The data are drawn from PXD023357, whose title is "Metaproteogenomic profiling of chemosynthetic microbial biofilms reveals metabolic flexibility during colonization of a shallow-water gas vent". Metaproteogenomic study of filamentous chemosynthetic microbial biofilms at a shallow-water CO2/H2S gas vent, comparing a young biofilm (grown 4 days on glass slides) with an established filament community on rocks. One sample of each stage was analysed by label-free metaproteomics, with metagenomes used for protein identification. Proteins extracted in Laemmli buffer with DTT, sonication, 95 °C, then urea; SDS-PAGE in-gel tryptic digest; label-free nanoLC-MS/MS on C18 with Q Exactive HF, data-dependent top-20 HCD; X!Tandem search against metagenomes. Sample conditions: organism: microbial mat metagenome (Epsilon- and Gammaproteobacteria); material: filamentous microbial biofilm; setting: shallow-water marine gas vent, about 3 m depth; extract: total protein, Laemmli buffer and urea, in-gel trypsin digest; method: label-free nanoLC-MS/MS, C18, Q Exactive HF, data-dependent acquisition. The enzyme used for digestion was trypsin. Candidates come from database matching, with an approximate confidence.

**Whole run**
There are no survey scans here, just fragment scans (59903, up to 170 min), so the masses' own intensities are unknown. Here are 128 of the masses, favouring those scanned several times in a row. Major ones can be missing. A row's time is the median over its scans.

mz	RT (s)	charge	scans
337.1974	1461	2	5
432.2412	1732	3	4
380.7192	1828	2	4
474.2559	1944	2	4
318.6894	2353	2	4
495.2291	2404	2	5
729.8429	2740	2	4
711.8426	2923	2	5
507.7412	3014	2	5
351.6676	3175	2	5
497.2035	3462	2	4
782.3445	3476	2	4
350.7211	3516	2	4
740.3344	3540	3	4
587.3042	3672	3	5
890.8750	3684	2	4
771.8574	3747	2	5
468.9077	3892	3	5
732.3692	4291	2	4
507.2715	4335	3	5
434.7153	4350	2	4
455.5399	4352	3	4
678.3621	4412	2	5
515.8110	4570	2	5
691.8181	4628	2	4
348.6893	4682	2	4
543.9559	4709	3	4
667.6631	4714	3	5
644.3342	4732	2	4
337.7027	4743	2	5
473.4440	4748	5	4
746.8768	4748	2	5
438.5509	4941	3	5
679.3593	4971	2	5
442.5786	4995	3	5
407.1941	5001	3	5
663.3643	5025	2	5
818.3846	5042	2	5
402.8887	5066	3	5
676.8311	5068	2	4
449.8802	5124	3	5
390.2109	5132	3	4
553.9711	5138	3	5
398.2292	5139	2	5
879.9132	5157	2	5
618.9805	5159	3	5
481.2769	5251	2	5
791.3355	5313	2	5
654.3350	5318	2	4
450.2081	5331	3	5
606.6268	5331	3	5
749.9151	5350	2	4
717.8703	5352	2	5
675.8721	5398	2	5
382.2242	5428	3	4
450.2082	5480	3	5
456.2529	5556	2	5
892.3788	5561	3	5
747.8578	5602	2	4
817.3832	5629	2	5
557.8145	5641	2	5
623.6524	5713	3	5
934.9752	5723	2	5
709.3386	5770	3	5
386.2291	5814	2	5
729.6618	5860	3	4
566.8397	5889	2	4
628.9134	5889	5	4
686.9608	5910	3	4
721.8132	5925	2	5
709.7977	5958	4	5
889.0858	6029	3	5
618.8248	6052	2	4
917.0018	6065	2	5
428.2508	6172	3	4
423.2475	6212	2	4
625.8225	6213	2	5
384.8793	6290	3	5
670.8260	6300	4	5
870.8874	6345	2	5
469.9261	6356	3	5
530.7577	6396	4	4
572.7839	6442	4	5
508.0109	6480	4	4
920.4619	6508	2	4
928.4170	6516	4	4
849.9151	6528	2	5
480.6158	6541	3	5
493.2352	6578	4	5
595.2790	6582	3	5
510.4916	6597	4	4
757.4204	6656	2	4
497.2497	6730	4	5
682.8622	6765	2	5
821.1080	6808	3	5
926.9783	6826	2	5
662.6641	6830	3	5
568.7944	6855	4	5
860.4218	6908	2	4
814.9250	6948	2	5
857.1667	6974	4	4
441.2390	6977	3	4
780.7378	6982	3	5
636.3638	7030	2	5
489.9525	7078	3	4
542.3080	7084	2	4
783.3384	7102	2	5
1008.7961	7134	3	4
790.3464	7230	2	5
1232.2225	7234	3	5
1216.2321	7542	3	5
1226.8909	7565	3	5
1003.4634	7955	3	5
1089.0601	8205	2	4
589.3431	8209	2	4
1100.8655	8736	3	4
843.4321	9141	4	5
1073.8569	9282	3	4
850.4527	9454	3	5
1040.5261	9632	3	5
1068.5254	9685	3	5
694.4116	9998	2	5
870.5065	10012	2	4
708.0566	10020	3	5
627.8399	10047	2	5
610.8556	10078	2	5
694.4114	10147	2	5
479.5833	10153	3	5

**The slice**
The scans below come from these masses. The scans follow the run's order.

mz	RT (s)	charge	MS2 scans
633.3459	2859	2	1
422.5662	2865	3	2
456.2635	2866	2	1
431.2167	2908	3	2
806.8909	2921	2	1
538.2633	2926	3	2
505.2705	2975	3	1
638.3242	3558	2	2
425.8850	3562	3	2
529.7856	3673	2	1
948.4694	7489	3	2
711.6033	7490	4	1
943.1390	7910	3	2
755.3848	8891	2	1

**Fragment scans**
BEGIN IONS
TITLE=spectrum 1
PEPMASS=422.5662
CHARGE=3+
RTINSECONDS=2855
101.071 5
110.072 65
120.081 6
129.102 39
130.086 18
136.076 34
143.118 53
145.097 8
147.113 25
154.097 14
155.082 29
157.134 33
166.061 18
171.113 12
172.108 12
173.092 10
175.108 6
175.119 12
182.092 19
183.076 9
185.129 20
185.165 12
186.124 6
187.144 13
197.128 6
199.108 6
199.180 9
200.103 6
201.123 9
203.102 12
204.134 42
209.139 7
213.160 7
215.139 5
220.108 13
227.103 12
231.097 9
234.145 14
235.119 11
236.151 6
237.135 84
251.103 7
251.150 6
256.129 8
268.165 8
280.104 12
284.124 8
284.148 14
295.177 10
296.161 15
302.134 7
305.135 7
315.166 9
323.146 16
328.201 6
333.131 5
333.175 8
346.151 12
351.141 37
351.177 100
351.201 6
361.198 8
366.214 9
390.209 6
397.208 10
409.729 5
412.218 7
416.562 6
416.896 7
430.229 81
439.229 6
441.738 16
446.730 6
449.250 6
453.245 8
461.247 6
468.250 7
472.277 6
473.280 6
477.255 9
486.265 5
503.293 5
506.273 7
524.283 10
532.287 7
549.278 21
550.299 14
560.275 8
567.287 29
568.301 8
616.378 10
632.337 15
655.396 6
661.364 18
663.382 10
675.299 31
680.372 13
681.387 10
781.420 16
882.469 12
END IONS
Proposed sequence: QALATTIHPEGK
Posterior probability: 99%
Other candidates: none
Interpreted peaks:
a1: 101.071
imm(H): 110.072
y1-H2O: 129.102
y1-NH3: 130.086
y1: 147.113
a2: 172.108
b2-H2O: 182.092
b2-NH3: 183.076
y2-H2O: 186.124
b2: 200.103
y2: 204.134
PEG internal: 284.124
y5²⁺: 284.148
b3-H2O: 295.177
b3-NH3: 296.161
y3-H2O: 315.166
y3: 333.175
b4-H2O: 366.214
b8-H2O²⁺: 409.729
y4-H2O: 412.218
parent-H2O³⁺: 416.562
parent-H2O³⁺ iso1: 416.896
y4: 430.229
y8²⁺: 441.738
TIHP internal: 449.250
TTIH internal: 453.245
b5-NH3: 468.250
y9²⁺: 477.255
y5-H2O: 549.278
y5: 567.287
y6: 680.372
b7-H2O: 681.387
y7: 781.420
y8: 882.469

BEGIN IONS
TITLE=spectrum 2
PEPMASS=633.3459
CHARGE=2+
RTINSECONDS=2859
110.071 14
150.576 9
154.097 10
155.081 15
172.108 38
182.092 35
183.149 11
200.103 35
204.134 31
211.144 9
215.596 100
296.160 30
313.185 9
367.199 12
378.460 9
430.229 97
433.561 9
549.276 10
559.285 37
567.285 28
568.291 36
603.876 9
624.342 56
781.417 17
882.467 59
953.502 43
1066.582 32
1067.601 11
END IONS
The same neutral mass as scan 1, in a different charge state and at about the same time. The peaks in common include that scan's b2, y2, y4, y5, y7 and y8.
Proposed sequence: QALATTIHPEGK
Posterior probability: 99%
Other candidates: none
Interpreted peaks:
imm(H): 110.071
a2: 172.108
b2-H2O: 182.092
b2: 200.103
y2: 204.134
b3-NH3: 296.160
b3: 313.185
b4-NH3: 367.199
y4: 430.229
y5-H2O: 549.276
y5: 567.285
parent-H2O²⁺: 624.342
y7: 781.417
y8: 882.467
y9: 953.502
y10: 1066.582

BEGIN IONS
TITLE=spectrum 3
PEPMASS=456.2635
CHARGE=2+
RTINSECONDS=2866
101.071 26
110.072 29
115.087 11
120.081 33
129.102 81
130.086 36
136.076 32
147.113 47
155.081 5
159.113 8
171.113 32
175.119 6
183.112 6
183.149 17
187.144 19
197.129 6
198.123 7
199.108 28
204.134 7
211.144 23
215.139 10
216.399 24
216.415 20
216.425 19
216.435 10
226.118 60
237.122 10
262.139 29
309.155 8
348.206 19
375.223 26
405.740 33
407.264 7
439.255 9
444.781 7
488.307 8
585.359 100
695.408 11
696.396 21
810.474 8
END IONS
Proposed sequence: TPQPIIDK
Posterior probability: 99%
Other candidates: none
Interpreted peaks:
imm(Q): 101.071
y1-H2O: 129.102
y1-NH3: 130.086
y1: 147.113
a2: 171.113
PI-CO internal: 183.149
PQ-CO internal: 198.123
b2: 199.108
PI internal: 211.144
PQ internal: 226.118
y2: 262.139
b3-H2O: 309.155
y6-H2O²⁺: 348.206
y3: 375.223
y7²⁺: 405.740
PIID internal: 439.255
y4: 488.307
y5: 585.359
y6-H2O: 695.408
y6-NH3: 696.396
y7: 810.474

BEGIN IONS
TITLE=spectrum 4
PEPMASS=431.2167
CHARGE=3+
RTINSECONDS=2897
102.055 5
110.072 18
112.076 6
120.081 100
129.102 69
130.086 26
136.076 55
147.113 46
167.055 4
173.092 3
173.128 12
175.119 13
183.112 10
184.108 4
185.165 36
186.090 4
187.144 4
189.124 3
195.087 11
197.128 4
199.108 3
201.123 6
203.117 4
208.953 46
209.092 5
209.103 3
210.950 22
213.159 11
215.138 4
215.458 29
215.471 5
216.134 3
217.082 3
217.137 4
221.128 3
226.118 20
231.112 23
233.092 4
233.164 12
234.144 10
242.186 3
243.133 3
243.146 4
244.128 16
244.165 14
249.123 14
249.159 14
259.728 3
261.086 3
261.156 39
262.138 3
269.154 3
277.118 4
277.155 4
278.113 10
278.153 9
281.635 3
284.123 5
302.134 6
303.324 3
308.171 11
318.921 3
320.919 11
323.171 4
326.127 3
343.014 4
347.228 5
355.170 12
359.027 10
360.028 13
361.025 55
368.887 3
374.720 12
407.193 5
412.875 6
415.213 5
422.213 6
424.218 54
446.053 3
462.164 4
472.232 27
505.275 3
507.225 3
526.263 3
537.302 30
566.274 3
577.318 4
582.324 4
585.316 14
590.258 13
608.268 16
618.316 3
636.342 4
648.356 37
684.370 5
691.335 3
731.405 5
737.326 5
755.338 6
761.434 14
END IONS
Proposed sequence: KSM[Oxidation]SGTFLYNK
Posterior probability: 99%
Other candidates: none
Interpreted peaks:
imm(F): 120.081
y1-H2O: 129.102
y1-NH3: 130.086
imm(Y): 136.076
y1: 147.113
b2-NH3: 199.108
b2: 216.134
y2-H2O: 243.146
y2-NH3: 244.128
y2: 261.156
y4²⁺: 269.154
y3-NH3: 407.193
y3: 424.218
b5: 507.225
y4: 537.302
b6-H2O: 590.258
b6: 608.268
y5: 684.370
b7-CH4SO: 691.335
b7-H2O: 737.326
b7: 755.338

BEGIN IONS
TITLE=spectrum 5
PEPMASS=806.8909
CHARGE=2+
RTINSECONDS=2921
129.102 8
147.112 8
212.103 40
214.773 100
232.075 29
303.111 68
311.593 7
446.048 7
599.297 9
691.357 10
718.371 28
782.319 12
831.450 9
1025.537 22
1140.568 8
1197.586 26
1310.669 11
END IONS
Proposed sequence: AC[Carbamidomethyl]ALGDGHISQQEVK
Posterior probability: 99%
Other candidates: none
Interpreted peaks:
y1-H2O: 129.102
y1: 147.112
b2: 232.075
b3: 303.111
y11²⁺: 599.297
y13²⁺: 691.357
y6: 718.371
b8: 782.319
y7: 831.450
y9: 1025.537
y10: 1140.568
y11: 1197.586
y12: 1310.669

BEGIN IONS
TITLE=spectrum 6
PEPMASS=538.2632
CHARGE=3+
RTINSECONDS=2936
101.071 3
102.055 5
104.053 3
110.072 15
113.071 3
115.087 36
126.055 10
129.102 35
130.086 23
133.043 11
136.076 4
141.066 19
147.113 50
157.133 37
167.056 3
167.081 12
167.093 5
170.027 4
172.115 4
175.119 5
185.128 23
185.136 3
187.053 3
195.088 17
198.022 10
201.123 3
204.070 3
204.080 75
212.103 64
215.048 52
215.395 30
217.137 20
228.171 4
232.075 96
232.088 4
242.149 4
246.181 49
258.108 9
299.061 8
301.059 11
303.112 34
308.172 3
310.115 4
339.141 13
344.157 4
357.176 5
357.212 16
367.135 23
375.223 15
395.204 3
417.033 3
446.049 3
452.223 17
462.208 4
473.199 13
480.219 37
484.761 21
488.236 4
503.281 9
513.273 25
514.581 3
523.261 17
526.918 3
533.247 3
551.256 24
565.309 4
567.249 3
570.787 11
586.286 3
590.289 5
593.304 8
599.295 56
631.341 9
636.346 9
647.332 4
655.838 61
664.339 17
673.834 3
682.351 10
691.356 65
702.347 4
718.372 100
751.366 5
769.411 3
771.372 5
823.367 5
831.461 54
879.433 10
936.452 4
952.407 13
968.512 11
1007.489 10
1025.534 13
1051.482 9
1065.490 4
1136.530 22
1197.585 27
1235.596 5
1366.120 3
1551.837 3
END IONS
The same neutral mass as scan 5, at another charge and at about the same time. Recurring here: scan 5's b3, y1, y6, y7, y9, y11, y11²⁺ and y13²⁺.
Proposed sequence: AC[Carbamidomethyl]ALGDGHISQQEVK
Posterior probability: 99%
Other candidates: none
Interpreted peaks:
imm(Q): 101.071
imm(E): 102.055
imm(H): 110.072
y1-H2O: 129.102
y1-NH3: 130.086
imm(C(cam)): 133.043
y1: 147.113
AL-CO internal: 157.133
GH-CO internal: 167.093
AL internal: 185.128
GH internal: 195.088
IS internal: 201.123
a2: 204.080
y2-H2O: 228.171
b2: 232.075
ALG internal: 242.149
y2: 246.181
QE internal: 258.108
b3: 303.112
GHI internal: 308.172
DGH internal: 310.115
SQQ internal: 344.157
QEV internal: 357.176
y3-H2O: 357.212
GDGH internal: 367.135
y3: 375.223
GHIS internal: 395.204
SQQE internal: 473.199
y8²⁺: 484.761
y4: 503.281
y9²⁺: 513.273
y14³⁺: 514.581
y10²⁺: 570.787
y11-H2O²⁺: 590.289
y11²⁺: 599.295
y5: 631.341
y12²⁺: 655.838
y13-H2O²⁺: 682.351
y13²⁺: 691.356
y6: 718.372
y14²⁺: 771.372
y7: 831.461
y8: 968.512
y9: 1025.534
y11: 1197.585

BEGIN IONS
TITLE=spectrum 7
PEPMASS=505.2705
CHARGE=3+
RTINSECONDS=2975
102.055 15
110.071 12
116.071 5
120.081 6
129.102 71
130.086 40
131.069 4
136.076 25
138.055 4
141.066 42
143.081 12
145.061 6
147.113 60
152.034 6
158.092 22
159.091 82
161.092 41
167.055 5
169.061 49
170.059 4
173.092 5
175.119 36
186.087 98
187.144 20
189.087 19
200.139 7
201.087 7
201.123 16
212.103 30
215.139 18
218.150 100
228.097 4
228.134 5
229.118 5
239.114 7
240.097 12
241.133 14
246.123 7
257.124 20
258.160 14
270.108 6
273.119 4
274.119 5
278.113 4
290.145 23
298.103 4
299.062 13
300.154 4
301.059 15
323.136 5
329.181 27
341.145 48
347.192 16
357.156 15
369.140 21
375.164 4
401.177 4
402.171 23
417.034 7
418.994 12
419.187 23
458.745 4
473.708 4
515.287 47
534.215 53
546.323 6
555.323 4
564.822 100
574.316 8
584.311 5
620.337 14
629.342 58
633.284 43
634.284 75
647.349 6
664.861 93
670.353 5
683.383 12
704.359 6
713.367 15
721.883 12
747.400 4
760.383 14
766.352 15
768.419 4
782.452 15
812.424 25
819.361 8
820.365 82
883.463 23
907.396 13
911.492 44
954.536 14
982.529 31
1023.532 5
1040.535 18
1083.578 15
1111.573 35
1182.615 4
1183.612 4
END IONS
Proposed sequence: ANAEVLRGEGAVEAK
Posterior probability: 99%
Other candidates: none
Interpreted peaks:
imm(E): 102.055
y1-H2O: 129.102
y1-NH3: 130.086
y1: 147.113
a2: 158.092
b2-NH3: 169.061
b2: 186.087
y2-H2O: 200.139
y2-NH3: 201.123
y2: 218.150
GAV internal: 228.134
b3-H2O: 239.114
b3-NH3: 240.097
b3: 257.124
AEV internal: 300.154
y3-H2O: 329.181
y3: 347.192
b4-NH3: 369.140
y9²⁺: 458.745
y10²⁺: 515.287
y11²⁺: 564.822
y6: 574.316
b12²⁺: 584.311
y12-H2O²⁺: 620.337
y12²⁺: 629.342
y13²⁺: 664.861
y14-NH3²⁺: 713.367
y14²⁺: 721.883
y8: 760.383

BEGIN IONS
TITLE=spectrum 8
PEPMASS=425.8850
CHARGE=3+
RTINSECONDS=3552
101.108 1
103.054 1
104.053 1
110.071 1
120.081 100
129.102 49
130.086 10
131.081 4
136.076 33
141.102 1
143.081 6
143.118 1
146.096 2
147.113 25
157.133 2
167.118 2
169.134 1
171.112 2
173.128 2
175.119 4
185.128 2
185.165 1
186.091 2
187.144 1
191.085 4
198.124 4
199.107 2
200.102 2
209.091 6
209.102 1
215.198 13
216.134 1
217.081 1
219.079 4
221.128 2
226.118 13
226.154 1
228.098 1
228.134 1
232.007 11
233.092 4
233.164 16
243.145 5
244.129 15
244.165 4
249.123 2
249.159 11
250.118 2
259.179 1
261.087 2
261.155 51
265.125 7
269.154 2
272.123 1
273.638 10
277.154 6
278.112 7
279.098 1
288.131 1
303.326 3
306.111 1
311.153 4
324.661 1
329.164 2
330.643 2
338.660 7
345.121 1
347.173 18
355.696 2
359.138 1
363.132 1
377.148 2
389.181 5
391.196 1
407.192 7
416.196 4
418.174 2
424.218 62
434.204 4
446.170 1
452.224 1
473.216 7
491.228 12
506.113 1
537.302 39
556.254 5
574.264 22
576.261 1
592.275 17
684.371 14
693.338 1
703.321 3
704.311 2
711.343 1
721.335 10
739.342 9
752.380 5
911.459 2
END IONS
Against scan 4, this peptide measures about 16.00 Da lighter. Shared peaks include that scan's b2, y1, y2, y3, y4, y4²⁺ and y5. Moved by the same mass: that scan's b5 to 491.228, b6 to 592.275, b7 to 739.342.
Proposed sequence: KSMSGTFLYNK
Posterior probability: 99%
Other candidates: none
Interpreted peaks:
a1: 101.108
imm(M): 104.053
imm(F): 120.081
y1-H2O: 129.102
y1-NH3: 130.086
y2²⁺: 131.081
imm(Y): 136.076
y1: 147.113
SM-CO internal: 191.085
b2-H2O: 198.124
b2-NH3: 199.107
b4-NH3²⁺: 209.091
b2: 216.134
SM internal: 219.079
TF-CO internal: 221.128
y2-H2O: 243.145
y2-NH3: 244.129
TF internal: 249.123
LY-CO internal: 249.159
YN-CO internal: 250.118
y2: 261.155
y4²⁺: 269.154
LY internal: 277.154
YN internal: 278.112
b6-NH3²⁺: 288.131
SMS internal: 306.111
b3-H2O: 329.164
b3: 347.173
SMSG internal: 363.132
MSGT internal: 377.148
LYN internal: 391.196
y3-NH3: 407.192
b4-H2O: 416.196
y3: 424.218
b4: 434.204
b5-H2O: 473.216
b5: 491.228
y4: 537.302
b6-H2O: 574.264
b6: 592.275
y5: 684.371
a7: 711.343
b7-H2O: 721.335
b7: 739.342
y8-H2O: 911.459

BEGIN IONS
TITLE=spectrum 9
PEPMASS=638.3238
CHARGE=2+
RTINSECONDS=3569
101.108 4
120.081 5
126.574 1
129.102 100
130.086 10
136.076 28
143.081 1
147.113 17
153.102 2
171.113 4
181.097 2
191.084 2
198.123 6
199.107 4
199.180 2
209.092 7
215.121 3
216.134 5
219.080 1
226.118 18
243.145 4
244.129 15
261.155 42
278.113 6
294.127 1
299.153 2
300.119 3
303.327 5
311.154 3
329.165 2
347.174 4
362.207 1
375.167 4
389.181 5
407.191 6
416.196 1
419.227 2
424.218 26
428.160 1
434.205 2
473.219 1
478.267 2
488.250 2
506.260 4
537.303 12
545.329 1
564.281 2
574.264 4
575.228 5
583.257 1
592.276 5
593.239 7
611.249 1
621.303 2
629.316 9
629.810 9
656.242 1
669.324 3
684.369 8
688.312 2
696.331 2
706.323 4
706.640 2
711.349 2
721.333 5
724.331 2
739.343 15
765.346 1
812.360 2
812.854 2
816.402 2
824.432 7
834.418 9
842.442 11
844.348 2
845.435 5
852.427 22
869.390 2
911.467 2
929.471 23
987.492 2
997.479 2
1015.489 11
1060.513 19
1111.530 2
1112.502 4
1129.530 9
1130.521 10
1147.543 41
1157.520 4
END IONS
Same neutral mass as scan 8, in a different charge state and at about the same time. The peaks in common include scan 8's b4, b6, b7, y1, y2, y3, y4 and y5.
Proposed sequence: KSMSGTFLYNK
Posterior probability: 99%
Other candidates: none
Interpreted peaks:
a1: 101.108
imm(F): 120.081
y1-H2O: 129.102
y1-NH3: 130.086
imm(Y): 136.076
y1: 147.113
SM-CO internal: 191.084
b2-H2O: 198.123
b2-NH3: 199.107
b2: 216.134
SM internal: 219.080
y2-H2O: 243.145
y2-NH3: 244.129
y2: 261.155
YN internal: 278.113
b3-H2O: 329.165
b3: 347.174
TFL internal: 362.207
y3-NH3: 407.191
b4-H2O: 416.196
GTFL internal: 419.227
y3: 424.218
b4: 434.205
b5-H2O: 473.219
y4: 537.303
a6: 564.281
b6-H2O: 574.264
b6: 592.276
parent-H2O²⁺: 629.316
parent-NH3²⁺: 629.810
y5: 684.369
a7: 711.349
b7-H2O: 721.333
b7: 739.343
y7-H2O: 824.432
b8-H2O: 834.418
y7: 842.442
b8: 852.427
y8-H2O: 911.467
y8: 929.471
a9: 987.492
b9-H2O: 997.479
b9: 1015.489
y9: 1060.513
b10-H2O: 1111.530
b10-NH3: 1112.502
b10: 1129.530
y10-NH3: 1130.521
y10: 1147.543

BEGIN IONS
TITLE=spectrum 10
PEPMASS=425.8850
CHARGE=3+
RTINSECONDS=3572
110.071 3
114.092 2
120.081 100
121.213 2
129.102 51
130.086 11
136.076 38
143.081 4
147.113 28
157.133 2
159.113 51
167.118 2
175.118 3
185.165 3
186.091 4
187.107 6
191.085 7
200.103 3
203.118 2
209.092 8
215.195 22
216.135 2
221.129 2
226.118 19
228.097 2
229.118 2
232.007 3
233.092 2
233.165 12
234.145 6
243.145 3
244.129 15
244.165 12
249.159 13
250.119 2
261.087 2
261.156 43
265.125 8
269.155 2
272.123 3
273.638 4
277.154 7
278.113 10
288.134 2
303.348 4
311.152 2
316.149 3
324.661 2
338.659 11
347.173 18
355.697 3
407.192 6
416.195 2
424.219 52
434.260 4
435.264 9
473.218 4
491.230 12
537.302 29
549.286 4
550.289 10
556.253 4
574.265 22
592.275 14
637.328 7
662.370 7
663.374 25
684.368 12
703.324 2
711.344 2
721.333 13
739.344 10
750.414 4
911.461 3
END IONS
The same precursor as scan 8 and at about the same time. Recurring here: scan 8's b6, b7, y1, y2, y3, y4, y4²⁺ and y5.
Proposed sequence: KSMSGTFLYNK
Posterior probability: 99%
Other candidates: none
Interpreted peaks:
imm(F): 120.081
y1-H2O: 129.102
y1-NH3: 130.086
imm(Y): 136.076
y1: 147.113
b4-NH3²⁺: 209.092
b2: 216.135
y2-H2O: 243.145
y2-NH3: 244.129
LY-CO internal: 249.159
YN-CO internal: 250.119
y2: 261.156
y4²⁺: 269.155
LY internal: 277.154
YN internal: 278.113
b3: 347.173
y3-NH3: 407.192
b4-H2O: 416.195
y3: 424.219
b5-H2O: 473.218
b5: 491.230
y4: 537.302
b6: 592.275
y5: 684.368
a7: 711.344
b7-H2O: 721.333
b7: 739.344
y8-H2O: 911.461

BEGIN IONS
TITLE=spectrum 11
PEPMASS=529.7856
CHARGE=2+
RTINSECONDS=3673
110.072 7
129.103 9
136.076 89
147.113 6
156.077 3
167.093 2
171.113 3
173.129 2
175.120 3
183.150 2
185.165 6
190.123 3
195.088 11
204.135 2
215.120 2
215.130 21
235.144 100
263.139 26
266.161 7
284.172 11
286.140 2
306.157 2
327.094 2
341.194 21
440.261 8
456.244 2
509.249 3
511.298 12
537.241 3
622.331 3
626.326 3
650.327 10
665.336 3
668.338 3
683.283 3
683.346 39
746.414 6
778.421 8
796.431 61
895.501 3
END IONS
Proposed sequence: YVIGDAVGHK
Posterior probability: 99%
Other candidates: none
Interpreted peaks:
imm(H): 110.072
y1-H2O: 129.103
imm(Y): 136.076
y1: 147.113
GH-CO internal: 167.093
IG internal: 171.113
GH internal: 195.088
a2: 235.144
b2: 263.139
y2-H2O: 266.161
y2: 284.172
IGD internal: 286.140
y3: 341.194
y4: 440.261
y5: 511.298
y6: 626.326
y7-H2O: 665.336
y7: 683.346
y8-H2O: 778.421
y8: 796.431
y9: 895.501

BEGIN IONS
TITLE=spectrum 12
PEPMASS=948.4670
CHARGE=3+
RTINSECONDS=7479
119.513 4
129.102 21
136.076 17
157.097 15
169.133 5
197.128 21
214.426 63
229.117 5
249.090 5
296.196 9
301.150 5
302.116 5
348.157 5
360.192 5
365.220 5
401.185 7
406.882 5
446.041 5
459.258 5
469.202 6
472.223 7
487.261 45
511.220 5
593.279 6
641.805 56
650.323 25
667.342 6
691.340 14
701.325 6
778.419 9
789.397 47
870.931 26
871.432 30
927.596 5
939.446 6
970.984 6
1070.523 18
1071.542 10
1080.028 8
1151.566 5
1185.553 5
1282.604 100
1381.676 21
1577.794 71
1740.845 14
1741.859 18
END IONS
Proposed sequence: GVLN[Deamidated]GTAAAM[Oxidation]TVYPVVPDYEKYPGTGR
Posterior probability: 90%
Other candidates: none
Interpreted peaks:
a2: 129.102
imm(Y): 136.076
b2: 157.097
PV-CO internal: 169.133
PV internal: 197.128
LN[Deamidated] internal: 229.117
M[Oxidation]T internal: 249.090
PVV internal: 296.196
GTAA internal: 301.150
M[Oxidation]TV internal: 348.157
VYP internal: 360.192
VYPV internal: 459.258
y5: 487.261
M[Oxidation]TVY internal: 511.220
y10²⁺: 593.279
y11²⁺: 641.805
y6: 650.323
b8-H2O: 667.342
y12²⁺: 691.340
y7: 778.419
y14²⁺: 789.397
y15²⁺: 870.931
y15²⁺ iso1: 871.432
y17²⁺: 970.984
y9: 1070.523
y19²⁺: 1080.028
y10: 1185.553
y11: 1282.604
y12: 1381.676
y14: 1577.794
y15: 1740.845
y15 iso1: 1741.859

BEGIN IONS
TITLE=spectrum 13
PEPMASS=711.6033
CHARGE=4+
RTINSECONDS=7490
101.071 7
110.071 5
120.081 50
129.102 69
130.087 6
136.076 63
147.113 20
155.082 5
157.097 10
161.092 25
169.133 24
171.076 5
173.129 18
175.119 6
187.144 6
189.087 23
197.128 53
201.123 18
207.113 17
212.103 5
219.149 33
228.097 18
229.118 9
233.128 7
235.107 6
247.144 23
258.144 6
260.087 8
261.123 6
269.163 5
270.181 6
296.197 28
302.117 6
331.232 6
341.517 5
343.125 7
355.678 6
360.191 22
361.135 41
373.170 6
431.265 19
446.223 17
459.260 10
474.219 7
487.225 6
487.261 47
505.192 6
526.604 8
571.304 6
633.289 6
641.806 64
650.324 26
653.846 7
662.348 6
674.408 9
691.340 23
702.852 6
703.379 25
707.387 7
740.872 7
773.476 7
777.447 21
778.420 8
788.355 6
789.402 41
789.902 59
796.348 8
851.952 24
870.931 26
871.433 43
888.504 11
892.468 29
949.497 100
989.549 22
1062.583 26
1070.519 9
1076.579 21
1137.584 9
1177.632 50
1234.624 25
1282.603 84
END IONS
Same neutral mass as scan 12, at another charge and at about the same time. Recurring here: scan 12's y6, y7, y9, y11, y11²⁺, y12²⁺, y14²⁺ and y15²⁺.
Proposed sequence: GVLN[Deamidated]GTAAAM[Oxidation]TVYPVVPDYEKYPGTGR
Posterior probability: 90%
Other candidates: none
Interpreted peaks:
a2: 129.102
imm(Y): 136.076
b2: 157.097
y1: 175.119
b3: 270.181
PVV internal: 296.197
VYP internal: 360.191
VYPV internal: 459.260
y5: 487.261
PDYE internal: 505.192
y14³⁺: 526.604
PDYEK internal: 633.289
y11²⁺: 641.806
y6: 650.324
y12²⁺: 691.340
y13²⁺: 740.872
y7: 778.420
y14²⁺: 789.402
y14²⁺ iso1: 789.902
PDYEKY internal: 796.348
y15²⁺: 870.931
y15²⁺ iso1: 871.433
y9: 1070.519
y11: 1282.603

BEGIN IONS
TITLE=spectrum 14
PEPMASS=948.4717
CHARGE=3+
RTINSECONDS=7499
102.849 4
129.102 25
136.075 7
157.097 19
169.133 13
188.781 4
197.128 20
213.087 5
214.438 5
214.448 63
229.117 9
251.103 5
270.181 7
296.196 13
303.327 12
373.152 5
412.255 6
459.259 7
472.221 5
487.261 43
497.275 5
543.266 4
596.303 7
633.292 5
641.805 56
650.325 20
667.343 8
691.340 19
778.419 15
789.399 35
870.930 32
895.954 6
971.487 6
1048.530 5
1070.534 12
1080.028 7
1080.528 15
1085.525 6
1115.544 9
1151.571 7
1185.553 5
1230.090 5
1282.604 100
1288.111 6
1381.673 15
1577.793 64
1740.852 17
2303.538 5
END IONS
Same neutral mass as scan 13, in a different charge state and at about the same time. The peaks in common include that scan's y6, y7, y9, y11, y11²⁺, y12²⁺, y14²⁺ and y15²⁺.
Proposed sequence: GVLN[Deamidated]GTAAAM[Oxidation]TVYPVVPDYEKYPGTGR
Posterior probability: 90%
Other candidates: none
Interpreted peaks:
a2: 129.102
imm(Y): 136.075
b2: 157.097
PV-CO internal: 169.133
PV internal: 197.128
PD internal: 213.087
LN[Deamidated] internal: 229.117
b3: 270.181
PVV internal: 296.196
VYPV internal: 459.259
y5: 487.261
b7-H2O: 596.303
y6-NH3: 633.292
y11²⁺: 641.805
y6: 650.325
b8-H2O: 667.343
y12²⁺: 691.340
y7: 778.419
y14²⁺: 789.399
y15²⁺: 870.930
y9: 1070.534
y19²⁺: 1080.028
y19²⁺ iso1: 1080.528
b12-H2O: 1085.525
y20²⁺: 1115.544
y10: 1185.553
y23²⁺: 1230.090
y11: 1282.604
y12: 1381.673
y14: 1577.793
y15: 1740.852

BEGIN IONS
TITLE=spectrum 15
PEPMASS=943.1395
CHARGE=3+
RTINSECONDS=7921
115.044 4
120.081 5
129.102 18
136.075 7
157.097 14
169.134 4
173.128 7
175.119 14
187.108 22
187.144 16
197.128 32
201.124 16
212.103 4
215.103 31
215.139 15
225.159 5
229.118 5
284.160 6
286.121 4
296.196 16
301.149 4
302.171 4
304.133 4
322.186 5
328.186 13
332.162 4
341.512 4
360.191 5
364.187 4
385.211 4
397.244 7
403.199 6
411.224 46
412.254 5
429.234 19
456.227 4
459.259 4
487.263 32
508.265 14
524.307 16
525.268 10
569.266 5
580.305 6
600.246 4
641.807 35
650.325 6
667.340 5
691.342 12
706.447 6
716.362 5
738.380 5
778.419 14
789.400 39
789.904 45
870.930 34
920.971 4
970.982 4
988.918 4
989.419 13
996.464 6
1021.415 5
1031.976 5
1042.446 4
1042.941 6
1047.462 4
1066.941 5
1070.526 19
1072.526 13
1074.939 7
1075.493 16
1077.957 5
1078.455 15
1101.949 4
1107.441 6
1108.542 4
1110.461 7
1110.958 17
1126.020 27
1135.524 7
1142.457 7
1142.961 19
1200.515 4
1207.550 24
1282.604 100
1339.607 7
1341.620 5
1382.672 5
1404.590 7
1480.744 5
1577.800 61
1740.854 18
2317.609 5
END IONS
Compared with scan 12, this peptide measures about 15.98 Da lighter. The peaks in common include that scan's y11, y11²⁺, y12²⁺, y14, y14²⁺, y15, y15²⁺ and y17²⁺.
Proposed sequence: GVLN[Deamidated]GTAAAMTVYPVVPDYEKYPGTGR
Posterior probability: 90%
Other candidates: none
Interpreted peaks:
a2: 129.102
imm(Y): 136.075
b2: 157.097
y1: 175.119
AMT-H2O internal: 286.121
PVV internal: 296.196
GTAA internal: 301.149
AMT internal: 304.133
VLN[Deamidated] internal: 328.186
MTV internal: 332.162
VYP internal: 360.191
TVY internal: 364.187
b4: 385.211
AMTV internal: 403.199
VVPD internal: 411.224
VYPV internal: 459.259
y5: 487.263
b6-H2O: 525.268
y11²⁺: 641.807
y6: 650.325
b8-H2O: 667.340
y12²⁺: 691.342
b9-H2O: 738.380
y7: 778.419
y14²⁺: 789.400
y14²⁺ iso1: 789.904
y15²⁺: 870.930
y17²⁺: 970.982
y9: 1070.526
y11: 1282.604
y13: 1480.744
y14: 1577.800
y15: 1740.854

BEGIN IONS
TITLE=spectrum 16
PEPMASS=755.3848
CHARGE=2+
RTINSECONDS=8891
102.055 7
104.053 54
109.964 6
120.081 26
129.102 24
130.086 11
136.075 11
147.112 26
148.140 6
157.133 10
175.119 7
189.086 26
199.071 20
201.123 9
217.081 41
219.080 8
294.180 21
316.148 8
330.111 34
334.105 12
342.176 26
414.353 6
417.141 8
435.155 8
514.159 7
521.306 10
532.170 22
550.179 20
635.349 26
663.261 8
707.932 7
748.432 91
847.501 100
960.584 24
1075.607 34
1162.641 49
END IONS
Proposed sequence: DAM[Oxidation]SEIVLNNLFK
Posterior probability: 99%
Other candidates: none
Interpreted peaks:
imm(E): 102.055
imm(M): 104.053
imm(F): 120.081
y1-H2O: 129.102
y1-NH3: 130.086
y1: 147.112
SE-CO internal: 189.086
SE-H2O internal: 199.071
SE internal: 217.081
AM[Oxidation] internal: 219.080
y2: 294.180
b3: 334.105
LNN internal: 342.176
AM[Oxidation]SE internal: 435.155
y4: 521.306
b5-H2O: 532.170
b5: 550.179
y5: 635.349
b6: 663.261
y6: 748.432
y7: 847.501
y8: 960.584

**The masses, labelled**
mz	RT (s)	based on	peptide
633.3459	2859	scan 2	QALATTIHPEGK
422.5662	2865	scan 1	QALATTIHPEGK
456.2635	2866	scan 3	TPQPIIDK
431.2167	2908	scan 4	KSM[Oxidation]SGTFLYNK
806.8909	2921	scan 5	AC[Carbamidomethyl]ALGDGHISQQEVK
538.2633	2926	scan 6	AC[Carbamidomethyl]ALGDGHISQQEVK
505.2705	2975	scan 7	ANAEVLRGEGAVEAK
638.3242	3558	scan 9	KSMSGTFLYNK
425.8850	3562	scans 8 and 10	KSMSGTFLYNK
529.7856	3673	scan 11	YVIGDAVGHK
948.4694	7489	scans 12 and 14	GVLN[Deamidated]GTAAAM[Oxidation]TVYPVVPDYEKYPGTGR
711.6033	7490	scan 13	GVLN[Deamidated]GTAAAM[Oxidation]TVYPVVPDYEKYPGTGR
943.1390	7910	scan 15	GVLN[Deamidated]GTAAAMTVYPVVPDYEKYPGTGR
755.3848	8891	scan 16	DAM[Oxidation]SEIVLNNLFK